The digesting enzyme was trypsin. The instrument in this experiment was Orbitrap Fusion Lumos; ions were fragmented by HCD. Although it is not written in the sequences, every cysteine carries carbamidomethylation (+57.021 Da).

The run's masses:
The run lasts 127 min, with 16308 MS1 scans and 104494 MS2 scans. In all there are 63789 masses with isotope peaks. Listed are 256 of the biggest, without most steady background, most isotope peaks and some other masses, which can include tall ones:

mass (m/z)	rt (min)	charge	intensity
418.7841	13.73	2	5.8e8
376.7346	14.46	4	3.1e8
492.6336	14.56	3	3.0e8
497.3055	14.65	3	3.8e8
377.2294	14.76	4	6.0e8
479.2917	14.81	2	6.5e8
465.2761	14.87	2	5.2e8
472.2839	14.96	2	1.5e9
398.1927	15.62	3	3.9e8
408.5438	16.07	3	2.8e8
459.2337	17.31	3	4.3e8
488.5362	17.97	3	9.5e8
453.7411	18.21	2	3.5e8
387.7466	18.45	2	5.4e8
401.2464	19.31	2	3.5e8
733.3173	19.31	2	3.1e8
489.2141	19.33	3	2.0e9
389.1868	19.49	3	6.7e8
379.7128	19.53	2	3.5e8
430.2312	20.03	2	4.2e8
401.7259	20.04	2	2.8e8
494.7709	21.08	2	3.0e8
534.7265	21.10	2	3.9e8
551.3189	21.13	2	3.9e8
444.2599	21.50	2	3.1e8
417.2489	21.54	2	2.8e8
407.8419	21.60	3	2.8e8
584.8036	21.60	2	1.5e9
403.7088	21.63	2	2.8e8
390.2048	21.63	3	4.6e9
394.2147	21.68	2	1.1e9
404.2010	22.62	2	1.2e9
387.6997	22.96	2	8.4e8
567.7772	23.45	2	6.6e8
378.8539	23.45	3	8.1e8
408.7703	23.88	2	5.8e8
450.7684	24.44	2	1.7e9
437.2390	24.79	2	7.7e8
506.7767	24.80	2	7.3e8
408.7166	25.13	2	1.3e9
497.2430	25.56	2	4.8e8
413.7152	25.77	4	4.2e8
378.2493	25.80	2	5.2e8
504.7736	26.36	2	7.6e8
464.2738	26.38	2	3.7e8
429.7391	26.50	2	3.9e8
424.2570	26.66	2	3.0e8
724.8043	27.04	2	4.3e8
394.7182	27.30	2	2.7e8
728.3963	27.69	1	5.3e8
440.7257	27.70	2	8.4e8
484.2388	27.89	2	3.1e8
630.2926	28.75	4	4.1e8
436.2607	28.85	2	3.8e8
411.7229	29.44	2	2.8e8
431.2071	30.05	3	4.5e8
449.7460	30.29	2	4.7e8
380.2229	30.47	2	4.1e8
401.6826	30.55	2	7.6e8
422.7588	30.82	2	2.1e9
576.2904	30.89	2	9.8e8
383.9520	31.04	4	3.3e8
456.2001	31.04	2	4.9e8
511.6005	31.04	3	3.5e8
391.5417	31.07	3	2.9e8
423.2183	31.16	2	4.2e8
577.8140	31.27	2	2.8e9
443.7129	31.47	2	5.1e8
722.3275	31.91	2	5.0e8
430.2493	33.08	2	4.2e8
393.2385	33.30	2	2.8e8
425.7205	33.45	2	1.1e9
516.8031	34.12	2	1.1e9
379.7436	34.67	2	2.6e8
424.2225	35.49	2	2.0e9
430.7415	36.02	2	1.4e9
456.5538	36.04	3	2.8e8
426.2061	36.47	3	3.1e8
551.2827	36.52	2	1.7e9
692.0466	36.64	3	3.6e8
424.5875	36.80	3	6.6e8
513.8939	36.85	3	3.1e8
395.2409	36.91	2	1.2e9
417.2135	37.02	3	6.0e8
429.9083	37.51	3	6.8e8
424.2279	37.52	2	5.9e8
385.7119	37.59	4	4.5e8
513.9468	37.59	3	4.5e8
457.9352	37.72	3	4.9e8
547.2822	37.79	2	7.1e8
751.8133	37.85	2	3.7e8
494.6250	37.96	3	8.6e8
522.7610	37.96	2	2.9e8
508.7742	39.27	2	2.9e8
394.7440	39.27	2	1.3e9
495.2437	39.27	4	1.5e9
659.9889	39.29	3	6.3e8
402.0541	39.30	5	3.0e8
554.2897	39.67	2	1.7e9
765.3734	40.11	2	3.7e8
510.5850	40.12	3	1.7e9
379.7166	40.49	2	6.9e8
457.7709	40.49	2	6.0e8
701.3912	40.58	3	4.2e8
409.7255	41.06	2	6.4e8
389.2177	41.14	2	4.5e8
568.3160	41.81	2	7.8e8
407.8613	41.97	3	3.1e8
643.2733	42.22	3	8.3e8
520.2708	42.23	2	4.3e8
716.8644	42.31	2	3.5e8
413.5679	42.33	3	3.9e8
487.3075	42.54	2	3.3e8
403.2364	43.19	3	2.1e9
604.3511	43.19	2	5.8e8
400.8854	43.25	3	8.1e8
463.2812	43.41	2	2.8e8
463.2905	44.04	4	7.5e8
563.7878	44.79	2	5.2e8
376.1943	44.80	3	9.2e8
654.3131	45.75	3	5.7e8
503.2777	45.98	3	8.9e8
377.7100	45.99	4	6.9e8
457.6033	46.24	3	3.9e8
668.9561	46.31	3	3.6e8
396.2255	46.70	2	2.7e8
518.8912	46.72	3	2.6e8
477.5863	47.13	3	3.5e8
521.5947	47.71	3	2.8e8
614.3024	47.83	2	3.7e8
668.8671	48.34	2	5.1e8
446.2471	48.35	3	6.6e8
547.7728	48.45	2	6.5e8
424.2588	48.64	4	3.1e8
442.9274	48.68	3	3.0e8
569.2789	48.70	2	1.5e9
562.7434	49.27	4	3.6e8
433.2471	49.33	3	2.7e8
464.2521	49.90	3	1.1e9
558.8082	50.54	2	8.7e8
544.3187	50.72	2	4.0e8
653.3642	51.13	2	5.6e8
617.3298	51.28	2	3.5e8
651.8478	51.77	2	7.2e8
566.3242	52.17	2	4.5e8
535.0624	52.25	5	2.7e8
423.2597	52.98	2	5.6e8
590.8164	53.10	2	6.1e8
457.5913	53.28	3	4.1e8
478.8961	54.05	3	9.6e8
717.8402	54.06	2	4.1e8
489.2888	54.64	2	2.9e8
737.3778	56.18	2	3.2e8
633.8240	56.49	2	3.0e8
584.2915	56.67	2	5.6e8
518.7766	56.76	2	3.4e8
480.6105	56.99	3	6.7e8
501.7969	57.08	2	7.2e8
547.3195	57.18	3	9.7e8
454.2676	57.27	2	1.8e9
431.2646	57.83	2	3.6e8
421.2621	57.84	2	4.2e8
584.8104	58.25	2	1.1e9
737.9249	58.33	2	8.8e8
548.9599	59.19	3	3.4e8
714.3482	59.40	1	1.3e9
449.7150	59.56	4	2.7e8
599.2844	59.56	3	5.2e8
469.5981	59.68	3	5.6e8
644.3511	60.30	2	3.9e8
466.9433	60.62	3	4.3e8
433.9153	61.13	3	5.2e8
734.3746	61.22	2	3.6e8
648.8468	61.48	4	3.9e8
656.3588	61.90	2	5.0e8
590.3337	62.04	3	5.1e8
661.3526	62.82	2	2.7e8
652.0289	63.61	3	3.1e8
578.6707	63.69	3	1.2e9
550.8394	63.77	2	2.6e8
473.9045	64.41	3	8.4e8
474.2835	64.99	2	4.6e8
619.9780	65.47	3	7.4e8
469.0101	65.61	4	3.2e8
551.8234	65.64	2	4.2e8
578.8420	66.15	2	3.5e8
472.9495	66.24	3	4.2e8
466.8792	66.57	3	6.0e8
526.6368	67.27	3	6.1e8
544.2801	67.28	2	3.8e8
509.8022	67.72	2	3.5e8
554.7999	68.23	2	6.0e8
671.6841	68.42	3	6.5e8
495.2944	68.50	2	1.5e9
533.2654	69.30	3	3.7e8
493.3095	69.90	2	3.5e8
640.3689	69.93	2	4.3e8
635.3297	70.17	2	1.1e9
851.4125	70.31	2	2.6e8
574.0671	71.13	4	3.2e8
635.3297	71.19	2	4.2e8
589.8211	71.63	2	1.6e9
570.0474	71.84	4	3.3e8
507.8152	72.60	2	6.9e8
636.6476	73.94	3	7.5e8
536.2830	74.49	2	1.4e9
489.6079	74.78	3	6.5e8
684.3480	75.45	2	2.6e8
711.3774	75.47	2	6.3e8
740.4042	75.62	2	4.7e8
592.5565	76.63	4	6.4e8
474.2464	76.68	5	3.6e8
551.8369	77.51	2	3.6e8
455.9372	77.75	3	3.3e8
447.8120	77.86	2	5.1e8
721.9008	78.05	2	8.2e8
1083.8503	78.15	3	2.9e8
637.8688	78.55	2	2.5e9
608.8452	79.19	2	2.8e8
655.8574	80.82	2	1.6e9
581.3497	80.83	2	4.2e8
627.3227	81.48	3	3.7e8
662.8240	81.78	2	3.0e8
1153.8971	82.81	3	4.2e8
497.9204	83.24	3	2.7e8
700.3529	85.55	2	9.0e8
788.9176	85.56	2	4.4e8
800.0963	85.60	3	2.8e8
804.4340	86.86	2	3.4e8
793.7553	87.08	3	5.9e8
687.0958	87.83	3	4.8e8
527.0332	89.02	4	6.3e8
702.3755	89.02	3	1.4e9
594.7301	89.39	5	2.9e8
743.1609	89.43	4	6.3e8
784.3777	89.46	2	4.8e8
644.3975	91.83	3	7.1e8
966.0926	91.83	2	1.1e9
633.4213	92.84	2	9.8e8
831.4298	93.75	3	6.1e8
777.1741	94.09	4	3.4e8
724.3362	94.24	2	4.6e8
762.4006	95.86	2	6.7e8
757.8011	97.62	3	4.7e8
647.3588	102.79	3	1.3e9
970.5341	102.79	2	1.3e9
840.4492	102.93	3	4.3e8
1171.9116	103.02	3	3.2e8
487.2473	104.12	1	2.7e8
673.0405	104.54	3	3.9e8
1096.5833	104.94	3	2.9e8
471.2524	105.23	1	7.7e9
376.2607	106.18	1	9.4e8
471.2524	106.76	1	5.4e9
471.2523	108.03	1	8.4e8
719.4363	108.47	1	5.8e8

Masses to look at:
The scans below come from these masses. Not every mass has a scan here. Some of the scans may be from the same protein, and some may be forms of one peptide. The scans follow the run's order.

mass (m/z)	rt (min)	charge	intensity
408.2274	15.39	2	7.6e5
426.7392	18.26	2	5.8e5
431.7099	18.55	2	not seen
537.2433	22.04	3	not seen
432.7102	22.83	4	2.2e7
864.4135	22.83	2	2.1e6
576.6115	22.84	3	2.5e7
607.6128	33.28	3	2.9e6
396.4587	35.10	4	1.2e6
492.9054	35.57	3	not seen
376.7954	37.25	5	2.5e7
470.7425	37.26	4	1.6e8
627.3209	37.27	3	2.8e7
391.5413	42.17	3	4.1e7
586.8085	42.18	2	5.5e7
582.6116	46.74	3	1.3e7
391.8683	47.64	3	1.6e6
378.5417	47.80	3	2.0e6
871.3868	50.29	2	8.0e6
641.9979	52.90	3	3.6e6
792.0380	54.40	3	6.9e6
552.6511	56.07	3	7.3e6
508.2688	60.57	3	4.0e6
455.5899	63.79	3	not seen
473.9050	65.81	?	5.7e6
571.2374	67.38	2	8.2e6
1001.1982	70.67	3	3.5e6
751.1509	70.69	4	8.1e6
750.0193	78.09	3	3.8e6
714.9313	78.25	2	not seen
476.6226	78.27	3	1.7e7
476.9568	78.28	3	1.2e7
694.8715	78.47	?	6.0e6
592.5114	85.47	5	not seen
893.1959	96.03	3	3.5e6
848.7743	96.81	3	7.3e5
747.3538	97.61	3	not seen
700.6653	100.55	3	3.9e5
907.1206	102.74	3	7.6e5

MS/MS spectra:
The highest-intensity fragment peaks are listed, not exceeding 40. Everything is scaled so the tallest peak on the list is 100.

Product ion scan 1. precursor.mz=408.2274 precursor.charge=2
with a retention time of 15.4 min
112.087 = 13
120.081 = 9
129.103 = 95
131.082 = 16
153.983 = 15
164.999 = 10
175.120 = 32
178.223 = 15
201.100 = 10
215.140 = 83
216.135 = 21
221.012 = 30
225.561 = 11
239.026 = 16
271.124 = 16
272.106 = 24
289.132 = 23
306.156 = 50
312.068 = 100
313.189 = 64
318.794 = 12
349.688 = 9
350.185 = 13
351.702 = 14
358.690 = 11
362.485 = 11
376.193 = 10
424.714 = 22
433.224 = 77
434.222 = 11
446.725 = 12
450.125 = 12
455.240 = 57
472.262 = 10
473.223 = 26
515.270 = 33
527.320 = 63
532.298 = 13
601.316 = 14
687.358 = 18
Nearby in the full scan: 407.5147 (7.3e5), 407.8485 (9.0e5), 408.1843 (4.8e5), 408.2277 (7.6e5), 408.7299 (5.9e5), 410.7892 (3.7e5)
Interpretation: KCPSKPV, high
Fragment ions: 215.140 -> y2, 271.124 -> b2-H2O, 272.106 -> b2-NH3, 289.132 -> b2, 313.189 -> internal PSK, 349.688 -> b6 2+, 473.223 -> b4, 527.320 -> y5, 601.316 -> b5, 687.358 -> y6

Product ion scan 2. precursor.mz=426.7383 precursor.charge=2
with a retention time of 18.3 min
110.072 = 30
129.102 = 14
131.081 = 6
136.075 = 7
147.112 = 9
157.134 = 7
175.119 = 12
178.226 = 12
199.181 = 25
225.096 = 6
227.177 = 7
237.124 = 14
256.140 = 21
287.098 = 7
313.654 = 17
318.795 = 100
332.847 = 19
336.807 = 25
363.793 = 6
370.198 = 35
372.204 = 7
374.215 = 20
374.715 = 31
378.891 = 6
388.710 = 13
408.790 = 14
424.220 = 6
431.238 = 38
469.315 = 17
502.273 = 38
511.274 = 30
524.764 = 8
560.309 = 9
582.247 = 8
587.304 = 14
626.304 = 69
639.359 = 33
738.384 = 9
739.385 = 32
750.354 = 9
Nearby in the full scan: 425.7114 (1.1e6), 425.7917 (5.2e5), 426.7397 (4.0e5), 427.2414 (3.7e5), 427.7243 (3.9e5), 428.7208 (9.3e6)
Interpretation: ILDHAQR, high
Fragment ions: 110.072 -> H immonium, 175.119 -> y1, 199.181 -> a2, 227.177 -> b2, 256.140 -> y4 2+, 313.654 -> y5 2+, 370.198 -> y6 2+, 374.215 -> y3, 511.274 -> y4, 626.304 -> y5, 739.385 -> y6

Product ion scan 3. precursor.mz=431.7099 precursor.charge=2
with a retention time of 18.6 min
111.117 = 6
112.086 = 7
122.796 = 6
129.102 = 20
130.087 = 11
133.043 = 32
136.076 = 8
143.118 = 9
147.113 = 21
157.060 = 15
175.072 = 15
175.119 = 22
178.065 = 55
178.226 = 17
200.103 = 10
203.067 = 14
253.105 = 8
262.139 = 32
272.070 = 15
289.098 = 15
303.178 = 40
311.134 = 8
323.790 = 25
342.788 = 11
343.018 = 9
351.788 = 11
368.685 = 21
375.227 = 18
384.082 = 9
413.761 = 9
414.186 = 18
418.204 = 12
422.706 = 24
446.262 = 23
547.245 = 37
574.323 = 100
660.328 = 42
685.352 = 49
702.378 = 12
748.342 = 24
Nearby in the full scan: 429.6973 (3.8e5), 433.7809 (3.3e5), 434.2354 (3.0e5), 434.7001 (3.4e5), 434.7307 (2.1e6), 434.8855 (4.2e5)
Interpretation: CQGAALDK, high
Fragment ions: 129.102 -> y1-H2O, 130.087 -> y1-NH3, 133.043 -> a1, 147.113 -> y1, 200.103 -> internal GAA, 262.139 -> y2, 272.070 -> b2-NH3, 289.098 -> b2, 375.227 -> y3, 422.706 -> precursor-H2O 2+, 446.262 -> y4, 574.323 -> y6, 685.352 -> y7-NH3, 702.378 -> y7

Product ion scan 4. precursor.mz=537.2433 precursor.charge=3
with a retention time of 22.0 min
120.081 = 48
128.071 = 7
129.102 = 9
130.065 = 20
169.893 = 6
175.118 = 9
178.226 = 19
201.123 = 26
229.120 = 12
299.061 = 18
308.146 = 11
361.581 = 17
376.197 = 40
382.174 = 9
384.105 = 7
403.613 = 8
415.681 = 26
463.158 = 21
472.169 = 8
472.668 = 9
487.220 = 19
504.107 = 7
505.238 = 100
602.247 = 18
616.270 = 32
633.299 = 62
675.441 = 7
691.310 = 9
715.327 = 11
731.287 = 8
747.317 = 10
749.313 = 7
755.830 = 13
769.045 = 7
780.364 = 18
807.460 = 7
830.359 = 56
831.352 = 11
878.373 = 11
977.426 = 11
Interpretation: VEKDNEDFQESNR, high
Fragment ions: 120.081 -> F immonium, 175.118 -> y1, 201.123 -> a2, 229.120 -> b2, 308.146 -> y5-H2O 2+, 376.197 -> y3, 382.174 -> y6-NH3 2+, 415.681 -> b7 2+, 487.220 -> y4-H2O, 505.238 -> y4, 616.270 -> y5-NH3, 633.299 -> y5, 691.310 -> y11 2+, 715.327 -> b6, 747.317 -> y12-NH3 2+, 755.830 -> y12 2+, 780.364 -> y6, 830.359 -> b7, 878.373 -> y7-NH3, 977.426 -> b8

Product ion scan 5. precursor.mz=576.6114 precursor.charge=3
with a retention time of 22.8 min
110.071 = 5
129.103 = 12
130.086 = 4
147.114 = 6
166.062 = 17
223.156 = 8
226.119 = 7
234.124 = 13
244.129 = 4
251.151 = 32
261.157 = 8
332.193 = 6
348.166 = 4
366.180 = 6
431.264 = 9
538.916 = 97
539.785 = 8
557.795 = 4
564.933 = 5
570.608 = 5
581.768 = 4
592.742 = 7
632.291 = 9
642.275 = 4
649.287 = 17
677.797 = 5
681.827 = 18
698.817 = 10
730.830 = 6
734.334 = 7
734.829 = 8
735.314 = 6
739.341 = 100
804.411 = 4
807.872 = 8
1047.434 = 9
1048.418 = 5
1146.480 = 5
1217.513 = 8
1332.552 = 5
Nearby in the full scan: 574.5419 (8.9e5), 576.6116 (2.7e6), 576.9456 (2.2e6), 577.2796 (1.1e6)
Interpretation: IHDVTGRDCQDVANK, high
Fragment ions: 110.071 -> H immonium, 129.103 -> y1-H2O, 130.086 -> y1-NH3, 147.114 -> y1, 223.156 -> a2, 244.129 -> y2-NH3, 251.151 -> b2, 261.157 -> y2, 332.193 -> y3, 348.166 -> b3-H2O, 366.180 -> b3, 431.264 -> y4, 538.916 -> y14 3+, 570.608 -> precursor-H2O 3+, 581.768 -> y10 2+, 632.291 -> y11 2+, 649.287 -> b11 2+, 681.827 -> y12 2+, 698.817 -> b12 2+, 730.830 -> y13-NH3 2+, 734.334 -> b13 2+, 734.829 -> b13 2+ 13C, 739.341 -> y13 2+, 807.872 -> y14 2+

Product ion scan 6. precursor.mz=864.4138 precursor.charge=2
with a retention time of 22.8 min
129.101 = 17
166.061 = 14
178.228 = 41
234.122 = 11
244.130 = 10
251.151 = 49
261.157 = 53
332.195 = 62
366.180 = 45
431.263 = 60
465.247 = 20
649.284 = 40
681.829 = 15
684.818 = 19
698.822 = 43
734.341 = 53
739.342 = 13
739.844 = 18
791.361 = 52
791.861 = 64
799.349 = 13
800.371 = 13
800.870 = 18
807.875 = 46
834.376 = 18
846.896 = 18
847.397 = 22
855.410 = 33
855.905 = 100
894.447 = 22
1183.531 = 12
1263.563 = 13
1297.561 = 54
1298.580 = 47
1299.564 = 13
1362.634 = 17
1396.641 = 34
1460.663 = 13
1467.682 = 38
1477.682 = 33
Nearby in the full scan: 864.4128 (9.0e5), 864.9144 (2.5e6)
Same neutral mass as scan 5, in a different charge state and at about the same time. Shared peaks include that scan's b12 2+, b13 2+, y2, y3, y4, y12 2+, y13 2+ and y14 2+.
Interpretation: IHDVTGRDCQDVANK, high
Fragment ions: 129.101 -> y1-H2O, 244.130 -> y2-NH3, 251.151 -> b2, 261.157 -> y2, 332.195 -> y3, 366.180 -> b3, 431.263 -> y4, 465.247 -> b4, 649.284 -> b11 2+, 681.829 -> y12 2+, 698.822 -> b12 2+, 734.341 -> b13 2+, 739.342 -> y13 2+, 739.844 -> y13 2+ 13C, 791.361 -> b14 2+, 791.861 -> b14 2+ 13C, 799.349 -> y14-NH3 2+, 807.875 -> y14 2+, 834.376 -> y7, 855.410 -> precursor-H2O 2+, 855.905 -> precursor-NH3 2+, 894.447 -> b8, 1263.563 -> y11, 1297.561 -> b11, 1362.634 -> y12, 1396.641 -> b12, 1460.663 -> y13-NH3, 1467.682 -> b13, 1477.682 -> y13

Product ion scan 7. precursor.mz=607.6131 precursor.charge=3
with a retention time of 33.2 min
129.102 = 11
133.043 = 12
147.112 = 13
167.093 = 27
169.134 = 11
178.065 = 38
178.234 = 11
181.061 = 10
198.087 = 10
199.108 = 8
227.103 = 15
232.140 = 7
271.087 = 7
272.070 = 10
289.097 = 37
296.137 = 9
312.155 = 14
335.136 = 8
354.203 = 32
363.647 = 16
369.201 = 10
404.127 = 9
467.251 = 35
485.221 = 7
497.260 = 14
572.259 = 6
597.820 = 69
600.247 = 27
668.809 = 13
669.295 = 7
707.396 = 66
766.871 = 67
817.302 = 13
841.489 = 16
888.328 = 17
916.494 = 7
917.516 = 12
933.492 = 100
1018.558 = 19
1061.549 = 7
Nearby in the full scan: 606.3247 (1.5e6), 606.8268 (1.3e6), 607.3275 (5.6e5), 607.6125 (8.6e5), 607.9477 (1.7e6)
Interpretation: CQPVDCGAPEPIQHGR, high
Fragment ions: 133.043 -> a1, 199.108 -> internal PE-CO, 227.103 -> internal PE, 232.140 -> y2, 271.087 -> b2-H2O, 272.070 -> b2-NH3, 289.097 -> b2, 312.155 -> internal PVD, 354.203 -> y6 2+, 369.201 -> y3, 404.127 -> internal DCGA, 467.251 -> y8 2+, 485.221 -> b4, 497.260 -> y4, 600.247 -> b5, 668.809 -> y12 2+, 707.396 -> y6, 766.871 -> y14 2+, 817.302 -> b7, 933.492 -> y8, 1061.549 -> y10

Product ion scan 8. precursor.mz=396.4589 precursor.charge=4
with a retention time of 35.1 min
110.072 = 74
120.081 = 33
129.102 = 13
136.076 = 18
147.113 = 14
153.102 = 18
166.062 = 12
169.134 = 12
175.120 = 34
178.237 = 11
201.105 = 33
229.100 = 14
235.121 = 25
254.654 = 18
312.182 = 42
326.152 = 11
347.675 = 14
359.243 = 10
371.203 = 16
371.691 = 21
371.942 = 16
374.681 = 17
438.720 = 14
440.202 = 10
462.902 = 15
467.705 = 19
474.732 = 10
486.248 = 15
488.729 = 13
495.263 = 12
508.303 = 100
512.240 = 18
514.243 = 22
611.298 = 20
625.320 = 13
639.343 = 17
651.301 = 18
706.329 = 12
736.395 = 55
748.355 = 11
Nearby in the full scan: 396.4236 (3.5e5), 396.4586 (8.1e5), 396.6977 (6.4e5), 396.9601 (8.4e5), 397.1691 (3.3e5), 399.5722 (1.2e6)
Interpretation: VPHYNVHPMPVHR, high
Fragment ions: 110.072 -> H immonium, 136.076 -> Y immonium, 169.134 -> a2, 175.120 -> y1, 201.105 -> internal PM-CO, 229.100 -> internal PM, 235.121 -> internal PH, 254.654 -> y4 2+, 312.182 -> y2, 371.691 -> y12 4+, 371.942 -> y12 4+ 13C, 462.902 -> y11 3+, 508.303 -> y4, 514.243 -> internal HYNV, 611.298 -> b5, 625.320 -> y10 2+, 639.343 -> y5, 736.395 -> y6, 748.355 -> internal PHYNVH

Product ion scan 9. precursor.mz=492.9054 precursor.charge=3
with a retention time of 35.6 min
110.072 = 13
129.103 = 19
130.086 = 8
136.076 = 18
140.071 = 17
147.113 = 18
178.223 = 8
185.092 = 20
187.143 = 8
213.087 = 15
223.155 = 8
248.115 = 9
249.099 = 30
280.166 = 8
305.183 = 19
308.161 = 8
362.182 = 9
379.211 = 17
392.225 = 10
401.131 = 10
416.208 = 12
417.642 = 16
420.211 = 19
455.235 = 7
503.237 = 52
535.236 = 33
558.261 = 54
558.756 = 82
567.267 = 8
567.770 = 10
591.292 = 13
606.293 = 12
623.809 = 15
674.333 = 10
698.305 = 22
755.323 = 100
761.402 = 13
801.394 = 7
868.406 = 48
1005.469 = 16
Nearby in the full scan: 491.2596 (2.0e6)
Interpretation: ETIQHIGYDDSAK, high
Fragment ions: 110.072 -> H immonium, 129.103 -> y1-H2O, 130.086 -> y1-NH3, 136.076 -> Y immonium, 147.113 -> y1, 213.087 -> b2-H2O, 305.183 -> y3, 379.211 -> internal IQH, 416.208 -> y11 3+, 420.211 -> y4, 503.237 -> y9 2+, 535.236 -> y5, 558.261 -> y10-H2O 2+, 558.756 -> y10-NH3 2+, 567.267 -> y10 2+, 567.770 -> y10 2+ 13C, 591.292 -> b5-H2O, 623.809 -> y11 2+, 674.333 -> y12 2+, 698.305 -> y6, 755.323 -> y7, 761.402 -> b7-H2O, 868.406 -> y8, 1005.469 -> y9

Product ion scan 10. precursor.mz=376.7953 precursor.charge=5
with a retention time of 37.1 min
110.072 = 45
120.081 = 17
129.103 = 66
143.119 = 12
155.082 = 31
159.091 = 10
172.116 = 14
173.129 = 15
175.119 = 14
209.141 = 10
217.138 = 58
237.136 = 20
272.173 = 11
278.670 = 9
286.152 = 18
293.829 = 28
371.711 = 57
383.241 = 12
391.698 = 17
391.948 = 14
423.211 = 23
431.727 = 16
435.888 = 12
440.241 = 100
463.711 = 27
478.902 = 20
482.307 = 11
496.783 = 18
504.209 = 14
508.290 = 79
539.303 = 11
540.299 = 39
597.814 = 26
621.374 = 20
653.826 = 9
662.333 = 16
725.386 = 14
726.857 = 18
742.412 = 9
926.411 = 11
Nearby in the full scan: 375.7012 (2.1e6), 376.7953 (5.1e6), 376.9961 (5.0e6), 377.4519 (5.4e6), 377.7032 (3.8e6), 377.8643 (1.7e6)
Interpretation: EAVKEEDSIHWQRPR, high
Fragment ions: 110.072 -> H immonium, 159.091 -> W immonium, 175.119 -> y1, 272.173 -> y2, 278.670 -> y4 2+, 293.829 -> y6 3+, 371.711 -> y5 2+, 431.727 -> y6-NH3 2+, 440.241 -> y6 2+, 496.783 -> y7 2+, 539.303 -> y4-NH3, 540.299 -> y8 2+, 597.814 -> y9 2+, 653.826 -> y10-NH3 2+, 662.333 -> y10 2+, 725.386 -> y5-NH3, 726.857 -> y11 2+, 742.412 -> y5
Further peaks fit a co-eluting peptide: ERHPGSFDVVHVK [z=4] - 286.152 -> b2, 383.241 -> y3, 423.211 -> b3, 482.307 -> y4, 926.411 -> b8

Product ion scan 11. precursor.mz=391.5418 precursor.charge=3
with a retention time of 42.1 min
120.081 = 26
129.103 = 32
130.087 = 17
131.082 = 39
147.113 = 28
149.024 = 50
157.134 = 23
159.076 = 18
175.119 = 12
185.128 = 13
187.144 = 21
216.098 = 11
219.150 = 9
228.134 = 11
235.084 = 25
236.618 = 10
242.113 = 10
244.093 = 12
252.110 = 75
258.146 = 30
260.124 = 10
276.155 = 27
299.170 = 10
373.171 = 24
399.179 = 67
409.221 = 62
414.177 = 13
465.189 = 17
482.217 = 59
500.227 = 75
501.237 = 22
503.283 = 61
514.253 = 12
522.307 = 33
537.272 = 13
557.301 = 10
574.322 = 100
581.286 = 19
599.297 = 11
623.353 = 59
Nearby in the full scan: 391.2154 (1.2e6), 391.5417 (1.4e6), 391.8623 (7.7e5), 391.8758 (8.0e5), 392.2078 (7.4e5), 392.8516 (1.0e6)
Interpretation: NHFTVALNEK, high
Fragment ions: 120.081 -> F immonium, 129.103 -> y1-H2O, 130.087 -> y1-NH3, 147.113 -> y1, 157.134 -> internal AL-CO, 185.128 -> internal AL, 216.098 -> internal NE-CO, 228.134 -> internal LN, 235.084 -> b2-NH3, 244.093 -> internal NE, 252.110 -> b2, 258.146 -> y2-H2O, 276.155 -> y2, 299.170 -> internal ALN, 373.171 -> y3-NH3, 399.179 -> b3, 482.217 -> b4-H2O, 500.227 -> b4, 503.283 -> y4, 574.322 -> y5, 581.286 -> b5-H2O, 599.297 -> b5

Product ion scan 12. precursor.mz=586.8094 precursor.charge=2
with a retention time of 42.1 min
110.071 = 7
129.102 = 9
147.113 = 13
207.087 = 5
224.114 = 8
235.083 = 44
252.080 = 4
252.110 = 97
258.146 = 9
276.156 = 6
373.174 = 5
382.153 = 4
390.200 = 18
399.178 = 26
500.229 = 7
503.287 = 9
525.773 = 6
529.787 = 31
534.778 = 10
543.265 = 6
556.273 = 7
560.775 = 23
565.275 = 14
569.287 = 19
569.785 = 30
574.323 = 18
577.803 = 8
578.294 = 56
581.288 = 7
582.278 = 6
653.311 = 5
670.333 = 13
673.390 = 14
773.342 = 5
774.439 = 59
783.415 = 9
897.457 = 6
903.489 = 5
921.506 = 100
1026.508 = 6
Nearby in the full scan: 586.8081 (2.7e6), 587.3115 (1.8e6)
Same neutral mass as scan 11, at another charge and at about the same time. Shared peaks include scan 11's b2, b3, b4, y1, y2, y4 and y5.
Interpretation: NHFTVALNEK, high
Fragment ions: 110.071 -> H immonium, 129.102 -> y1-H2O, 147.113 -> y1, 224.114 -> a2, 235.083 -> b2-NH3, 252.110 -> b2, 258.146 -> y2-H2O, 276.156 -> y2, 373.174 -> y3-NH3, 382.153 -> b3-NH3, 390.200 -> y3, 399.178 -> b3, 500.229 -> b4, 503.287 -> y4, 529.787 -> y9 2+, 574.323 -> y5, 577.803 -> precursor-H2O 2+, 578.294 -> precursor-NH3 2+, 581.288 -> b5-H2O, 653.311 -> b6-NH3, 670.333 -> b6, 673.390 -> y6, 774.439 -> y7, 783.415 -> b7, 897.457 -> b8, 903.489 -> y8-H2O, 921.506 -> y8, 1026.508 -> b9

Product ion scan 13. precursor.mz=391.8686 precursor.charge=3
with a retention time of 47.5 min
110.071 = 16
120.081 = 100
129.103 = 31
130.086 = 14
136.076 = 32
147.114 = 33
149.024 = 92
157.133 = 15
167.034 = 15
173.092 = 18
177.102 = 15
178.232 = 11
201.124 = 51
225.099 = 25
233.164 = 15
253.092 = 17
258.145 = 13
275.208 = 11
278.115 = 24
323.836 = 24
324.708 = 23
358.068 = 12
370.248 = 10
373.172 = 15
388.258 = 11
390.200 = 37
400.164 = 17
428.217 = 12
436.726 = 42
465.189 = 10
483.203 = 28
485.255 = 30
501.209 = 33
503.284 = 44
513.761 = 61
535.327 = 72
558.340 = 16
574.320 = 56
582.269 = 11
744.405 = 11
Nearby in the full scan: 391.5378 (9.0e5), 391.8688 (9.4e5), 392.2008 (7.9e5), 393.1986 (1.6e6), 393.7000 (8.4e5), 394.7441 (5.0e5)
Against scan 12, the neutral mass is about 0.98 Da heavier. Recurring here: that scan's y1, y3, y4 and y5. Shifted by that mass: scan 12's b2 to 253.092, b3 to 400.164, b4 to 501.209.
Interpretation: N[Deamidated]HFTVALNEK, high
Fragment ions: 110.071 -> H immonium, 120.081 -> F immonium, 129.103 -> y1-H2O, 130.086 -> y1-NH3, 147.114 -> y1, 201.124 -> internal TV, 225.099 -> a2, 253.092 -> b2, 258.145 -> y2-H2O, 373.172 -> y3-NH3, 390.200 -> y3, 400.164 -> b3, 428.217 -> internal ALNE, 483.203 -> b4-H2O, 485.255 -> internal HFTV, 501.209 -> b4, 503.284 -> y4, 574.320 -> y5, 582.269 -> b5-H2O

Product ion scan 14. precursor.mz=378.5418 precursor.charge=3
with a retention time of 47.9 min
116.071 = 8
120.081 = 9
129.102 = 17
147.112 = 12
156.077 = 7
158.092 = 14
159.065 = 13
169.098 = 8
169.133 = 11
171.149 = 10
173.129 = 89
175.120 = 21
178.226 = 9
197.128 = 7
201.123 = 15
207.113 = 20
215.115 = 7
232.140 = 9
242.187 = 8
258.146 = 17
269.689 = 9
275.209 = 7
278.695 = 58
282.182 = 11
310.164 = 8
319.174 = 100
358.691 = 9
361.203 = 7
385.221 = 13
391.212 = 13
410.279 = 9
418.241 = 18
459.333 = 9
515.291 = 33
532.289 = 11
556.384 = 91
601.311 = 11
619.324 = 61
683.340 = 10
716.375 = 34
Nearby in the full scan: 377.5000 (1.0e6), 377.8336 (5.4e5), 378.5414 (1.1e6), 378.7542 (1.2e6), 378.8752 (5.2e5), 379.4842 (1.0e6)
Interpretation: SFRLDPVSGR, high
Fragment ions: 120.081 -> F immonium, 158.092 -> y1-NH3, 169.133 -> internal PV-CO, 175.120 -> y1, 197.128 -> internal PV, 207.113 -> a2, 215.115 -> y2-NH3, 232.140 -> y2, 258.146 -> y5 2+, 310.164 -> b5 2+, 319.174 -> y3, 358.691 -> b6 2+, 385.221 -> internal RLD, 391.212 -> b3, 418.241 -> y4, 515.291 -> y5, 532.289 -> internal FRLD, 601.311 -> b5-H2O, 619.324 -> b5, 716.375 -> b6

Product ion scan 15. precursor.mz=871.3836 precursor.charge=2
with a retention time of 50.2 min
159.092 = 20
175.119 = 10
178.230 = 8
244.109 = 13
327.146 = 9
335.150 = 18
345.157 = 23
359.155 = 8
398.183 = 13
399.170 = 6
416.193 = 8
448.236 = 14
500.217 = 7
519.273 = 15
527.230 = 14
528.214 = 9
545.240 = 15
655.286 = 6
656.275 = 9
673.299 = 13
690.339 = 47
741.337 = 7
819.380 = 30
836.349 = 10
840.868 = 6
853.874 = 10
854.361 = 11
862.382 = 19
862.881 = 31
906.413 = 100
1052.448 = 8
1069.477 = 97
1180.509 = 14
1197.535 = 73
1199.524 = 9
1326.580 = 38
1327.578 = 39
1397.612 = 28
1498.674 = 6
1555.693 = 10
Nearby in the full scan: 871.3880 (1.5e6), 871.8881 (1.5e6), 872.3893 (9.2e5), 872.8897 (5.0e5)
Interpretation: WGTAEQYSEGNALCR, high
Fragment ions: 159.092 -> W immonium, 175.119 -> y1, 244.109 -> b2, 327.146 -> b3-H2O, 335.150 -> y2, 345.157 -> b3, 359.155 -> internal GTAE, 398.183 -> b4-H2O, 416.193 -> b4, 448.236 -> y3, 519.273 -> y4, 527.230 -> b5-H2O, 545.240 -> b5, 655.286 -> b6-H2O, 656.275 -> b6-NH3, 673.299 -> b6, 690.339 -> y6, 819.380 -> y7, 862.382 -> precursor-H2O 2+, 862.881 -> precursor-NH3 2+, 906.413 -> y8, 1069.477 -> y9, 1180.509 -> y10-NH3, 1197.535 -> y10, 1326.580 -> y11, 1327.578 -> y11 13C, 1397.612 -> y12, 1498.674 -> y13, 1555.693 -> y14

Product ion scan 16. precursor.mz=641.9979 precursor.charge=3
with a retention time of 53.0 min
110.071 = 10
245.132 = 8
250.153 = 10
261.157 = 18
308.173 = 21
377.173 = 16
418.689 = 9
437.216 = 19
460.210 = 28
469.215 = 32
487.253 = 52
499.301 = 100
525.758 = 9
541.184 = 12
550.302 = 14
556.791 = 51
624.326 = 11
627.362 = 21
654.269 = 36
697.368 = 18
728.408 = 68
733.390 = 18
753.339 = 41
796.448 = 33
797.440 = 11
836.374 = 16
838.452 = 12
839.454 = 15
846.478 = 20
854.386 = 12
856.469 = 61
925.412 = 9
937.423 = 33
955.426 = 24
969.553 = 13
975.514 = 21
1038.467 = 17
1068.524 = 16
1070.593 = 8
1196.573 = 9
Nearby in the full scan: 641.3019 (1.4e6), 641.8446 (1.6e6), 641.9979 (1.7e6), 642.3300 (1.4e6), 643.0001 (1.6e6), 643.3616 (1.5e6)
Interpretation: HQDCLVTTLQTQPGAVR, high
Fragment ions: 110.071 -> H immonium, 250.153 -> y5 2+, 377.173 -> b6 2+, 418.689 -> b7-H2O 2+, 469.215 -> b8-H2O 2+, 499.301 -> y5, 525.758 -> b9-H2O 2+, 541.184 -> b4, 627.362 -> y6, 654.269 -> b5, 728.408 -> y7, 753.339 -> b6, 836.374 -> b7-H2O, 838.452 -> y8-H2O, 854.386 -> b7, 856.469 -> y8, 937.423 -> b8-H2O, 955.426 -> b8, 969.553 -> y9, 1068.524 -> b9, 1070.593 -> y10, 1196.573 -> b10
Further peaks fit a co-eluting peptide: GIHELFVPENK [z=2] - 261.157 -> y2, 308.173 -> b3, 437.216 -> b4, 487.253 -> y4, 550.302 -> b5, 697.368 -> b6, 733.390 -> y6, 846.478 -> y7, 975.514 -> y8

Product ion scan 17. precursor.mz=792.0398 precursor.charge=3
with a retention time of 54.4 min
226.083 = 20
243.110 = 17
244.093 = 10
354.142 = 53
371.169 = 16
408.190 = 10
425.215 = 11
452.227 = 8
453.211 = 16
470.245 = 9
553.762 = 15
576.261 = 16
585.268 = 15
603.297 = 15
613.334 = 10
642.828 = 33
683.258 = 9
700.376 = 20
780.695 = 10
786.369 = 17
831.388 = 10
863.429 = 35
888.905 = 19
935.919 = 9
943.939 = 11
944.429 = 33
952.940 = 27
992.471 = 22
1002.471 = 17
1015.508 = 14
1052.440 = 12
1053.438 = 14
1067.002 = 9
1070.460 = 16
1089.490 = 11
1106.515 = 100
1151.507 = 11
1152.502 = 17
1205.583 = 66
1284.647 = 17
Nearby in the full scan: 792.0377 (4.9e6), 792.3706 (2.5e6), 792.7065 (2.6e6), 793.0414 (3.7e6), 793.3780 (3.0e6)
Interpretation: QNQVQDNENVVNEYSSHLEK, high
Fragment ions: 226.083 -> b2-NH3, 243.110 -> b2, 244.093 -> internal QD, 354.142 -> b3-NH3, 371.169 -> b3, 425.215 -> internal SSHL, 452.227 -> b4-H2O, 453.211 -> b4-NH3, 553.762 -> y9 2+, 603.297 -> y10 2+, 613.334 -> y5, 786.369 -> precursor-NH3 3+, 831.388 -> y14 2+, 863.429 -> y7, 888.905 -> y15 2+, 943.939 -> y16-H2O 2+, 944.429 -> y16-NH3 2+, 952.940 -> y16 2+, 992.471 -> y8, 1002.471 -> y17 2+, 1052.440 -> b9-H2O, 1053.438 -> b9-NH3, 1070.460 -> b9, 1089.490 -> y9-NH3, 1106.515 -> y9, 1151.507 -> b10-H2O, 1152.502 -> b10-NH3, 1205.583 -> y10

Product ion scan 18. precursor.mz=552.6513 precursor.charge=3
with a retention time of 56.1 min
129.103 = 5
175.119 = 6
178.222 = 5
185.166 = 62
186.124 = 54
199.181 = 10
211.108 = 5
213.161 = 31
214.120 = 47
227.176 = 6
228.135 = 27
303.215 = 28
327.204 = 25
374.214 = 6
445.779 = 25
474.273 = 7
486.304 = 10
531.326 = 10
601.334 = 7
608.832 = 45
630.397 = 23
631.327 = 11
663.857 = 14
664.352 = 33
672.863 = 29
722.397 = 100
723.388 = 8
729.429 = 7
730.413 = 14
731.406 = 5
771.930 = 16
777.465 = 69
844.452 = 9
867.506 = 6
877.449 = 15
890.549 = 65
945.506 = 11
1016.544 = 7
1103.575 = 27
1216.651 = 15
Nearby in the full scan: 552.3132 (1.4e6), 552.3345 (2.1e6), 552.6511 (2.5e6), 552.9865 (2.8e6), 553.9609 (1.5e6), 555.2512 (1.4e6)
Interpretation: LVVQISATDKDITPR, high
Fragment ions: 175.119 -> y1, 185.166 -> a2, 213.161 -> b2, 228.135 -> internal VQ, 327.204 -> internal VVQ, 486.304 -> y4, 601.334 -> y5, 608.832 -> y11 2+, 663.857 -> y12-H2O 2+, 664.352 -> y12-NH3 2+, 672.863 -> y12 2+, 722.397 -> y13 2+, 729.429 -> y6, 771.930 -> y14 2+, 844.452 -> y7, 945.506 -> y8, 1016.544 -> y9, 1103.575 -> y10, 1216.651 -> y11

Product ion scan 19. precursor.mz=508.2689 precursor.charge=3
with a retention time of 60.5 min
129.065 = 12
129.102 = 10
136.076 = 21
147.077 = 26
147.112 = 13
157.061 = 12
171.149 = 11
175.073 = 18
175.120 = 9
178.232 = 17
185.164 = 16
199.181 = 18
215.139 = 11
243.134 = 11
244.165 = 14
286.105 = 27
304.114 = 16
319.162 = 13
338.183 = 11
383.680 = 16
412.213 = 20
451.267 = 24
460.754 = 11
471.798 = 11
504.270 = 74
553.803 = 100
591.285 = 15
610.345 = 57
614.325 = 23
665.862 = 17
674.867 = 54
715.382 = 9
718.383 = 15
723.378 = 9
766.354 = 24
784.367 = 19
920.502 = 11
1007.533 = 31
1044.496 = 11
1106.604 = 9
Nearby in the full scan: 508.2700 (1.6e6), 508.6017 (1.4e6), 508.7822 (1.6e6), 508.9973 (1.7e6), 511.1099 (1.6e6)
Interpretation: SSELVSANRLFGDK, high
Fragment ions: 129.102 -> y1-H2O, 147.077 -> a2, 147.112 -> y1, 157.061 -> b2-H2O, 175.073 -> b2, 215.139 -> internal EL-CO, 243.134 -> internal EL, 286.105 -> b3-H2O, 304.114 -> b3, 319.162 -> y3, 460.754 -> y8 2+, 504.270 -> y9 2+, 553.803 -> y10 2+, 610.345 -> y11 2+, 665.862 -> y12-H2O 2+, 674.867 -> y12 2+, 718.383 -> y13 2+, 920.502 -> y8, 1007.533 -> y9, 1106.604 -> y10

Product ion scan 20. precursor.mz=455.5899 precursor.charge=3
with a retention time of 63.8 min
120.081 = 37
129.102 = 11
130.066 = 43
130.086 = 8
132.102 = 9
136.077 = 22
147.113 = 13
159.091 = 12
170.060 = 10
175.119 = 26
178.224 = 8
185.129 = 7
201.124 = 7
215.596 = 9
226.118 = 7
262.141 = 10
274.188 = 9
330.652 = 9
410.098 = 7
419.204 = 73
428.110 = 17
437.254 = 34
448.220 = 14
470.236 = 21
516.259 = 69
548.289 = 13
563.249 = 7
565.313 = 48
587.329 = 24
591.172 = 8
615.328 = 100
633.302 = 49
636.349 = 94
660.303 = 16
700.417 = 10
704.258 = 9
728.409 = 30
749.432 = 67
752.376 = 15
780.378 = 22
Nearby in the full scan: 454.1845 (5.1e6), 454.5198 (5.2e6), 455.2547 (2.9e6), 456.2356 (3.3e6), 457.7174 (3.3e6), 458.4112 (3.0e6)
Interpretation: RFDPVLAQYVR at M+1, high
Fragment ions: 120.081 -> F immonium, 136.077 -> Y immonium, 175.119 -> y1, 185.129 -> internal LA, 274.188 -> y2, 419.204 -> b3, 437.254 -> y3, 516.259 -> b4, 548.289 -> y4-NH3, 565.313 -> y4, 587.329 -> a5, 615.328 -> b5, 636.349 -> y5, 700.417 -> a6, 728.409 -> b6, 749.432 -> y6

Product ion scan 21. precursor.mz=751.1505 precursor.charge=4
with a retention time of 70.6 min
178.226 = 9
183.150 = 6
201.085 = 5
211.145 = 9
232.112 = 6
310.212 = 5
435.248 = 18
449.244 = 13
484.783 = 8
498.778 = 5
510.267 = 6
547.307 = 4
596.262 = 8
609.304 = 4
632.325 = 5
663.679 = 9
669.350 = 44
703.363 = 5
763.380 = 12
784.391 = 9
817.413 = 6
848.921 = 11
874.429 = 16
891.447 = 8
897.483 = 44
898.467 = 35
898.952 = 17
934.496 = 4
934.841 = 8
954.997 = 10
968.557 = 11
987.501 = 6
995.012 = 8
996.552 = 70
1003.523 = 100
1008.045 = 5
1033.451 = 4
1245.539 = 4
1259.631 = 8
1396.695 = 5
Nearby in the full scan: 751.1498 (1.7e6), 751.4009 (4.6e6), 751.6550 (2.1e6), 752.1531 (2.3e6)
Interpretation: AEELRQGLVPLVNSVHGSQLGNAEDLQK, high
Fragment ions: 183.150 -> internal PL-CO, 201.085 -> b2, 211.145 -> internal PL, 310.212 -> internal LVP, 449.244 -> b8 2+, 498.778 -> b9 2+, 547.307 -> b10 2+, 632.325 -> y5, 669.350 -> y19 3+, 703.363 -> y6, 784.391 -> b7, 817.413 -> y7, 848.921 -> y16 2+, 874.429 -> y8, 897.483 -> b8, 898.467 -> y17 2+, 934.496 -> y26 3+, 954.997 -> y18 2+, 968.557 -> a9, 987.501 -> y9, 995.012 -> y19-NH3 2+, 996.552 -> b9, 1003.523 -> y19 2+, 1008.045 -> b19 2+, 1259.631 -> y12, 1396.695 -> y13

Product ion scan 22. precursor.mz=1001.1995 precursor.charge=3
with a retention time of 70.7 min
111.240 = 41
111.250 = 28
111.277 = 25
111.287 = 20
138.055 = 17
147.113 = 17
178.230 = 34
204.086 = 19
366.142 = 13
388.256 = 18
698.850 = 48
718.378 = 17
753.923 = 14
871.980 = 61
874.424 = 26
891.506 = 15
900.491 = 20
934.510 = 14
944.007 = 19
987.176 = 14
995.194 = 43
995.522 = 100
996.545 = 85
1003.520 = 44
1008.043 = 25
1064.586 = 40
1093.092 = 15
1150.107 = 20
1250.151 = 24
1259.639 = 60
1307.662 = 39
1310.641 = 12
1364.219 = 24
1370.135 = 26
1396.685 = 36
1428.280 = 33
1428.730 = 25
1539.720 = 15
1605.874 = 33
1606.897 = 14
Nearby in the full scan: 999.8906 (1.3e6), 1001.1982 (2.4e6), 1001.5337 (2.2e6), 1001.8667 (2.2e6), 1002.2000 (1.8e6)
The same neutral mass as scan 21, in a different charge state and at about the same time. The peaks in common include that scan's b9, b19 2+, y8, y12, y13 and y19 2+.
Interpretation: AEELRQGLVPLVNSVHGSQLGNAEDLQK, high
Fragment ions: 147.113 -> y1, 388.256 -> y3, 698.850 -> y13 2+, 753.923 -> b14 2+, 871.980 -> b16 2+, 874.424 -> y8, 900.491 -> b17 2+, 944.007 -> b18 2+, 995.194 -> precursor-H2O 3+, 995.522 -> precursor-NH3 3+, 996.545 -> b9, 1003.520 -> y19 2+, 1008.043 -> b19 2+, 1064.586 -> b20 2+, 1093.092 -> b21 2+, 1150.107 -> b22 2+, 1250.151 -> b24 2+, 1259.639 -> y12, 1307.662 -> b25 2+, 1364.219 -> b26 2+, 1396.685 -> y13, 1605.874 -> b15

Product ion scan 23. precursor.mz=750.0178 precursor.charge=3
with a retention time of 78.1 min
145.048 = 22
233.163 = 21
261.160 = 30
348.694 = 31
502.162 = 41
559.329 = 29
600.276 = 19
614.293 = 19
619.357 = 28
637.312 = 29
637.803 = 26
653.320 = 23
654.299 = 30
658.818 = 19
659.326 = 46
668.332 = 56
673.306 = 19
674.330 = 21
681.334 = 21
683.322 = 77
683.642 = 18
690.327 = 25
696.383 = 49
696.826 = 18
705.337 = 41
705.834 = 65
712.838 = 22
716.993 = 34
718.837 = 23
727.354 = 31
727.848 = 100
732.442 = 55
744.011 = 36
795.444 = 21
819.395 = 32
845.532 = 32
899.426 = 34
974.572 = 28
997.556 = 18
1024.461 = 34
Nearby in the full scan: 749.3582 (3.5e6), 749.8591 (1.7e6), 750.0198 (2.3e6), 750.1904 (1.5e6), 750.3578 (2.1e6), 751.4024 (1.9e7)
Interpretation: VTSYCHETMTGWVHDVLGR, fairly high
Fragment ions: 348.694 -> y6 2+, 559.329 -> y5, 654.299 -> y16 3+, 696.383 -> y6, 716.993 -> y18 3+, 744.011 -> precursor-H2O 3+, 795.444 -> y7, 819.395 -> y14 2+, 899.426 -> y15 2+, 1024.461 -> y17 2+

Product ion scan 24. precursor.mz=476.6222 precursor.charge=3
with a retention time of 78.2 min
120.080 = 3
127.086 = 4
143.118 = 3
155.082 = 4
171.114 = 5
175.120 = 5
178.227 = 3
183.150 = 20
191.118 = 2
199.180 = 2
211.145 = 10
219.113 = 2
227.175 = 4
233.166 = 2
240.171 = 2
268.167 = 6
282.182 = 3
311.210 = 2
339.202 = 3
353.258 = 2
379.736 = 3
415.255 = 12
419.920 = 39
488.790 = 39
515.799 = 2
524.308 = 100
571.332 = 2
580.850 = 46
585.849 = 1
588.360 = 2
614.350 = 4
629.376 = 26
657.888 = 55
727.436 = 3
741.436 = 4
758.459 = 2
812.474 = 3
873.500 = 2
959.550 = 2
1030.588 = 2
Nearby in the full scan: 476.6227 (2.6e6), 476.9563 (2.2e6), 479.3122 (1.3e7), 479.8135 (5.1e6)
Interpretation: LGPLAFAGLSGLRR, high
Fragment ions: 120.080 -> F immonium, 127.086 -> internal GP-CO, 143.118 -> a2, 155.082 -> internal GP, 171.114 -> b2, 175.120 -> y1, 183.150 -> internal PL-CO, 191.118 -> internal AF-CO, 211.145 -> internal PL, 219.113 -> internal AF, 240.171 -> a3, 268.167 -> b3, 282.182 -> internal PLA, 339.202 -> internal GPLA, 379.736 -> y7 2+, 415.255 -> y8 2+, 419.920 -> y12 3+, 488.790 -> y9 2+, 515.799 -> y10-NH3 2+, 524.308 -> y10 2+, 571.332 -> y5-NH3, 580.850 -> y11 2+, 588.360 -> y5, 629.376 -> y12 2+, 657.888 -> y13 2+, 741.436 -> y7-NH3, 758.459 -> y7, 812.474 -> y8-NH3, 959.550 -> y9-NH3, 1030.588 -> y10-NH3

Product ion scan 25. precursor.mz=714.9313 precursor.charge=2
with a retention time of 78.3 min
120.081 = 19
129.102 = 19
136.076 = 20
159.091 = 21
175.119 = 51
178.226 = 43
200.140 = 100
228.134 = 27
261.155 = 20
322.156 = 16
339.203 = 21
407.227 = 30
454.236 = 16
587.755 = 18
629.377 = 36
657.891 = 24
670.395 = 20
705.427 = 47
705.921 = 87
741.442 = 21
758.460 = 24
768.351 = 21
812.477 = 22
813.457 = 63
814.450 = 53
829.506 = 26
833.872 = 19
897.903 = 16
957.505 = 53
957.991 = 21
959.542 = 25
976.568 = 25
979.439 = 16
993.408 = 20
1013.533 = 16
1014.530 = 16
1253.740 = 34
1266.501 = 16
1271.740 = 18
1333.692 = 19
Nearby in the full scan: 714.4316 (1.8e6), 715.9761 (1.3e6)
Interpretation: LGPLAFAGLSGLRR at M+1, fairly high
Fragment ions: 120.081 -> F immonium, 175.119 -> y1, 339.203 -> internal GPLA, 629.377 -> y12 2+, 657.891 -> y13 2+, 670.395 -> b7, 705.427 -> precursor-H2O 2+, 705.921 -> precursor-NH3 2+, 741.442 -> y7-NH3, 758.460 -> y7, 812.477 -> y8-NH3, 829.506 -> y8, 959.542 -> y9-NH3, 976.568 -> y9, 1253.740 -> b13

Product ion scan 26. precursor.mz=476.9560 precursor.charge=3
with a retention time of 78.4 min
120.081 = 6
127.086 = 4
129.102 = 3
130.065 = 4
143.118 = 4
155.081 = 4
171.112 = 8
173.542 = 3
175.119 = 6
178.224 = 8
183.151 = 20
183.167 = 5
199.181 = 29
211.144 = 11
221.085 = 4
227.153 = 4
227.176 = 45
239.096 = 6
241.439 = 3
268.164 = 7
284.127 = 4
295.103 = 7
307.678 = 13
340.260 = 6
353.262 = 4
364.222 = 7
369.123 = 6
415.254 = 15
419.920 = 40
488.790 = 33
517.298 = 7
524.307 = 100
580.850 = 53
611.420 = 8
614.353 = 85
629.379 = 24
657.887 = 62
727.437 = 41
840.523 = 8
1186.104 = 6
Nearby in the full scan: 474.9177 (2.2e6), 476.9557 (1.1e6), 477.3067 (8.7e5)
Interpretation: LGPLAFAGLSGLRR at M+1, high
Fragment ions: 120.081 -> F immonium, 127.086 -> internal GP-CO, 143.118 -> a2, 155.081 -> internal GP, 171.112 -> b2, 175.119 -> y1, 183.151 -> internal PL-CO, 211.144 -> internal PL, 268.164 -> b3, 415.254 -> y8 2+, 419.920 -> y12 3+, 488.790 -> y9 2+, 524.307 -> y10 2+, 580.850 -> y11 2+, 629.379 -> y12 2+, 657.887 -> y13 2+

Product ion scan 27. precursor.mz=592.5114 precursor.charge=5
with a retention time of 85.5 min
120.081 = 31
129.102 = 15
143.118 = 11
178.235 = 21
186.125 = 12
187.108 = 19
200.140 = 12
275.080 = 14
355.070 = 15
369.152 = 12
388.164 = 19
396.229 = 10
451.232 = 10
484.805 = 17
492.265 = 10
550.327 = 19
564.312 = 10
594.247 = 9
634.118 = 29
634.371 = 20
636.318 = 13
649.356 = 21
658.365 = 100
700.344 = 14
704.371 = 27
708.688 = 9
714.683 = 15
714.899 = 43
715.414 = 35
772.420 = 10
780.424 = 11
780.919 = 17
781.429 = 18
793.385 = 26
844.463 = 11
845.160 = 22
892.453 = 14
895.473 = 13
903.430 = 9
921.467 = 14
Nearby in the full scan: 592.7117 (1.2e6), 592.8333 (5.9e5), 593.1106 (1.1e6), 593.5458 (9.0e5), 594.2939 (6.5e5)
Interpretation: CNLAGKPVVCATQMLESMITKPRPTR, fairly high
Fragment ions: 186.125 -> internal GK, 275.080 -> b2, 388.164 -> b3, 396.229 -> y10 3+, 484.805 -> y8 2+, 550.327 -> y9 2+, 636.318 -> b12 2+, 649.356 -> y11-H2O 2+, 658.365 -> y11 2+, 700.344 -> b13 2+, 714.899 -> y12 2+, 772.420 -> y20 3+, 780.424 -> y13 2+, 780.919 -> y13 2+ 13C, 844.463 -> y14 2+, 895.473 -> y24 3+

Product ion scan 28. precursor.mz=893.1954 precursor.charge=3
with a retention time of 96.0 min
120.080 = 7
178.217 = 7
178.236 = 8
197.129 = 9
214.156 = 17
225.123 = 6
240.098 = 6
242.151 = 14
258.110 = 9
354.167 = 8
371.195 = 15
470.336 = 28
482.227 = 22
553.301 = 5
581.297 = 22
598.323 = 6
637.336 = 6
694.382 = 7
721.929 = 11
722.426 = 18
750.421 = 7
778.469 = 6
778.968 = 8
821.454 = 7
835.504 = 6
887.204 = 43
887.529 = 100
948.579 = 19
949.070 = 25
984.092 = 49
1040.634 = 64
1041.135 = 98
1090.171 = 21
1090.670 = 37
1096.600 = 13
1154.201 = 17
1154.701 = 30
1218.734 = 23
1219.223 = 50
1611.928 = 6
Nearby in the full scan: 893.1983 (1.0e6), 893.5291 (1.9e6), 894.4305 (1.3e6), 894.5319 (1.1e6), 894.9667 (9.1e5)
Interpretation: QLEQVIAINLLPSRDIQYLPLIK, fairly high
Fragment ions: 214.156 -> a2, 225.123 -> b2-NH3, 240.098 -> internal EQ-H2O, 242.151 -> b2, 258.110 -> internal EQ, 354.167 -> b3-NH3, 371.195 -> b3, 470.336 -> y4, 482.227 -> b4-NH3, 581.297 -> b5-NH3, 598.323 -> b5, 694.382 -> b6-NH3, 721.929 -> y12 2+, 722.426 -> y12 2+ 13C, 778.469 -> y13 2+, 778.968 -> y13 2+ 13C, 887.204 -> precursor-H2O 3+, 887.529 -> precursor-NH3 3+, 948.579 -> y16 2+, 984.092 -> y17 2+, 1040.634 -> y18 2+, 1041.135 -> y18 2+ 13C, 1090.171 -> y19 2+, 1090.670 -> y19 2+ 13C, 1154.201 -> y20 2+, 1154.701 -> y20 2+ 13C, 1218.734 -> y21 2+

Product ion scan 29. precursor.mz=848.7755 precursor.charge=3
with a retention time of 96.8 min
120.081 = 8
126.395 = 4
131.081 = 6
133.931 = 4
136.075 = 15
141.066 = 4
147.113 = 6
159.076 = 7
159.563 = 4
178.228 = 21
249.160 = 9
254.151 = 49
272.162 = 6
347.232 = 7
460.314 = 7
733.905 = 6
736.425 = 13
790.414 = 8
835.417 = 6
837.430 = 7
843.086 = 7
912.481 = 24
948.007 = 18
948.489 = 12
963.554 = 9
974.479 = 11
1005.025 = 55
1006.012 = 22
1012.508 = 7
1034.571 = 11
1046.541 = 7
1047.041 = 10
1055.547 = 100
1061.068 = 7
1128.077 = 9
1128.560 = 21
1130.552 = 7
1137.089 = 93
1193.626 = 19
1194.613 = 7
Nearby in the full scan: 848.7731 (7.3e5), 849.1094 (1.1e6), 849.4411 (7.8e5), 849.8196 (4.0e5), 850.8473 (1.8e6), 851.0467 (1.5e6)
Interpretation: GTIYTNAEIDREFANLFELTVK, high
Fragment ions: 120.081 -> F immonium, 131.081 -> a2, 136.075 -> Y immonium, 141.066 -> b2-H2O, 147.113 -> y1, 159.076 -> b2, 254.151 -> b3-H2O, 272.162 -> b3, 347.232 -> y3, 460.314 -> y4, 733.905 -> y12 2+, 736.425 -> y6, 843.086 -> precursor-NH3 3+, 912.481 -> y15 2+, 948.007 -> y16 2+, 963.554 -> y8, 1005.025 -> y17 2+, 1046.541 -> y18-H2O 2+, 1047.041 -> y18-NH3 2+, 1055.547 -> y18 2+, 1128.077 -> y19-H2O 2+, 1128.560 -> y19-NH3 2+, 1137.089 -> y19 2+, 1193.626 -> y20 2+

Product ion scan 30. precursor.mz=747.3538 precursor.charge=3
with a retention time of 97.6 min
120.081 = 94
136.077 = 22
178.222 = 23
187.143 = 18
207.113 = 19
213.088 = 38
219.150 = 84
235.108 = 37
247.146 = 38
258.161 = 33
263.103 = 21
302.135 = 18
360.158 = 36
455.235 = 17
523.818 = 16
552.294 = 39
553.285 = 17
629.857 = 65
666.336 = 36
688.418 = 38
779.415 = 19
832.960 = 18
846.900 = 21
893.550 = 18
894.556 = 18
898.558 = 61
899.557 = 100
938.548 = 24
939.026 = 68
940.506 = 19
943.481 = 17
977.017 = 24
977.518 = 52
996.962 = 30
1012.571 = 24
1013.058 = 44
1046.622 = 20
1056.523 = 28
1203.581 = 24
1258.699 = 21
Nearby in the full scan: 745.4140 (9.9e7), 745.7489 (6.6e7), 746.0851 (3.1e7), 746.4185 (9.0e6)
Interpretation: VFSDVMEDLFNYINPHNGK at M+1, medium
Fragment ions: 120.081 -> F immonium, 136.077 -> Y immonium, 219.150 -> a2, 247.146 -> b2, 302.135 -> internal SDV, 360.158 -> internal VME, 455.235 -> y4, 552.294 -> y5, 666.336 -> y6, 779.415 -> y7, 996.962 -> y17 2+, 1056.523 -> y9, 1203.581 -> y10

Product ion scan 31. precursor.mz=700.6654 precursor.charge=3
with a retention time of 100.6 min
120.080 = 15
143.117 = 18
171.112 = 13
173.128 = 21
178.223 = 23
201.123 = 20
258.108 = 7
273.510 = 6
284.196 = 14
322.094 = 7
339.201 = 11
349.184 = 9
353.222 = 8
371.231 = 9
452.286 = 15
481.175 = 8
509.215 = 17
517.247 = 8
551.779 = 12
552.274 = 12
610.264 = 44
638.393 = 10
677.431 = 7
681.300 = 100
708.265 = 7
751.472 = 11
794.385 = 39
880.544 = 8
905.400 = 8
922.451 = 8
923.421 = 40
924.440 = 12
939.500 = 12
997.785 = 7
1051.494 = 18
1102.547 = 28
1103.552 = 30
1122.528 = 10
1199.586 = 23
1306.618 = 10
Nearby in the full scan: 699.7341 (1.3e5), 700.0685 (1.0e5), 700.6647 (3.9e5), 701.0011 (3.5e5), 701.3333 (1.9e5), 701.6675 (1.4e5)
Interpretation: GILSVMDDFAQEIATCSSR, high
Fragment ions: 120.080 -> F immonium, 143.117 -> a2, 171.112 -> b2, 173.128 -> internal LS-CO, 201.123 -> internal LS, 258.108 -> internal QE, 284.196 -> b3, 349.184 -> y3, 353.222 -> b4-H2O, 371.231 -> b4, 452.286 -> b5-H2O, 509.215 -> y4, 517.247 -> y9-H2O 2+, 610.264 -> y5, 681.300 -> y6, 794.385 -> y7, 905.400 -> y8-H2O, 923.421 -> y8, 1051.494 -> y9, 1122.528 -> y10, 1306.618 -> b12

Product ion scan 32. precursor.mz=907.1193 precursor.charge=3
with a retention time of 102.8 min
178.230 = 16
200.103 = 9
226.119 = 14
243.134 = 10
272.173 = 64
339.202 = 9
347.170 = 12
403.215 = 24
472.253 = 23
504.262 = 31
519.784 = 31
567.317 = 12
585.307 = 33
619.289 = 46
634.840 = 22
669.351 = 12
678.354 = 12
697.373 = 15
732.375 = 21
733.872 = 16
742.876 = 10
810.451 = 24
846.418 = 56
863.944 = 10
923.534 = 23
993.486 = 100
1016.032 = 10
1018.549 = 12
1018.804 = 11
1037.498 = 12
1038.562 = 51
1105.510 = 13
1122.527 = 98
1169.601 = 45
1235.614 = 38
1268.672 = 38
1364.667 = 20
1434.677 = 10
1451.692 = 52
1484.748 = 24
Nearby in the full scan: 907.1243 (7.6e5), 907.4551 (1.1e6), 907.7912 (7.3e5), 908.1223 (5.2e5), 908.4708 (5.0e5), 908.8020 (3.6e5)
Interpretation: SDRIPQILDMVSELEFNLDTMPR, high
Fragment ions: 226.119 -> internal PQ, 243.134 -> internal EL, 272.173 -> y2, 339.202 -> internal IPQ, 403.215 -> y3, 472.253 -> b4, 504.262 -> y4, 519.784 -> b9 2+, 567.317 -> internal PQILD, 585.307 -> b10 2+, 619.289 -> y5, 634.840 -> b11 2+, 669.351 -> b12-H2O 2+, 678.354 -> b12 2+, 732.375 -> y6, 733.872 -> b13-H2O 2+, 742.876 -> b13 2+, 810.451 -> b7, 846.418 -> y7, 863.944 -> b15 2+, 923.534 -> b8, 993.486 -> y8, 1038.562 -> b9, 1105.510 -> y9-NH3, 1122.527 -> y9, 1169.601 -> b10, 1235.614 -> y10, 1268.672 -> b11, 1364.667 -> y11, 1451.692 -> y12, 1484.748 -> b13

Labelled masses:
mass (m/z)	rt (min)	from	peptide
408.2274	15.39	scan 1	KCPSKPV
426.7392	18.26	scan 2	ILDHAQR
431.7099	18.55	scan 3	CQGAALDK
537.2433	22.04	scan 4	VEKDNEDFQESNR
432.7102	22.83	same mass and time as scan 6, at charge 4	IHDVTGRDCQDVANK
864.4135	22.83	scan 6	IHDVTGRDCQDVANK
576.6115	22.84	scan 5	IHDVTGRDCQDVANK
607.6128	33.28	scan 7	CQPVDCGAPEPIQHGR
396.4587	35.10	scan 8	VPHYNVHPMPVHR
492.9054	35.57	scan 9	ETIQHIGYDDSAK
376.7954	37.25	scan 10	EAVKEEDSIHWQRPR
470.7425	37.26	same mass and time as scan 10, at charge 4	EAVKEEDSIHWQRPR
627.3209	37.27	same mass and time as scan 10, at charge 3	EAVKEEDSIHWQRPR
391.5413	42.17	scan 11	NHFTVALNEK
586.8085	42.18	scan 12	NHFTVALNEK
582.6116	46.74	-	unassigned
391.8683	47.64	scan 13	N[Deamidated]HFTVALNEK
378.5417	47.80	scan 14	SFRLDPVSGR
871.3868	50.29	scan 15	WGTAEQYSEGNALCR
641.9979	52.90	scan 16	HQDCLVTTLQTQPGAVR
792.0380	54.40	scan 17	QNQVQDNENVVNEYSSHLEK
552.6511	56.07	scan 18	LVVQISATDKDITPR
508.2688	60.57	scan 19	SSELVSANRLFGDK
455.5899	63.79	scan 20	RFDPVLAQYVR at M+1
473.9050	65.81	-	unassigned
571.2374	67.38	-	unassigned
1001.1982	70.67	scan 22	AEELRQGLVPLVNSVHGSQLGNAEDLQK
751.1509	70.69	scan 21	AEELRQGLVPLVNSVHGSQLGNAEDLQK
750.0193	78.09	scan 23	VTSYCHETMTGWVHDVLGR
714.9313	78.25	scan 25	LGPLAFAGLSGLRR at M+1
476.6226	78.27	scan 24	LGPLAFAGLSGLRR
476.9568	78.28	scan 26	LGPLAFAGLSGLRR at M+1
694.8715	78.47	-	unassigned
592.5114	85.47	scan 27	CNLAGKPVVCATQMLESMITKPRPTR
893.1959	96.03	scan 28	QLEQVIAINLLPSRDIQYLPLIK
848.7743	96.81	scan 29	GTIYTNAEIDREFANLFELTVK
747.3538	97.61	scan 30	VFSDVMEDLFNYINPHNGK at M+1 (uncertain)
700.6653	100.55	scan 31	GILSVMDDFAQEIATCSSR
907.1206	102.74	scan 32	SDRIPQILDMVSELEFNLDTMPR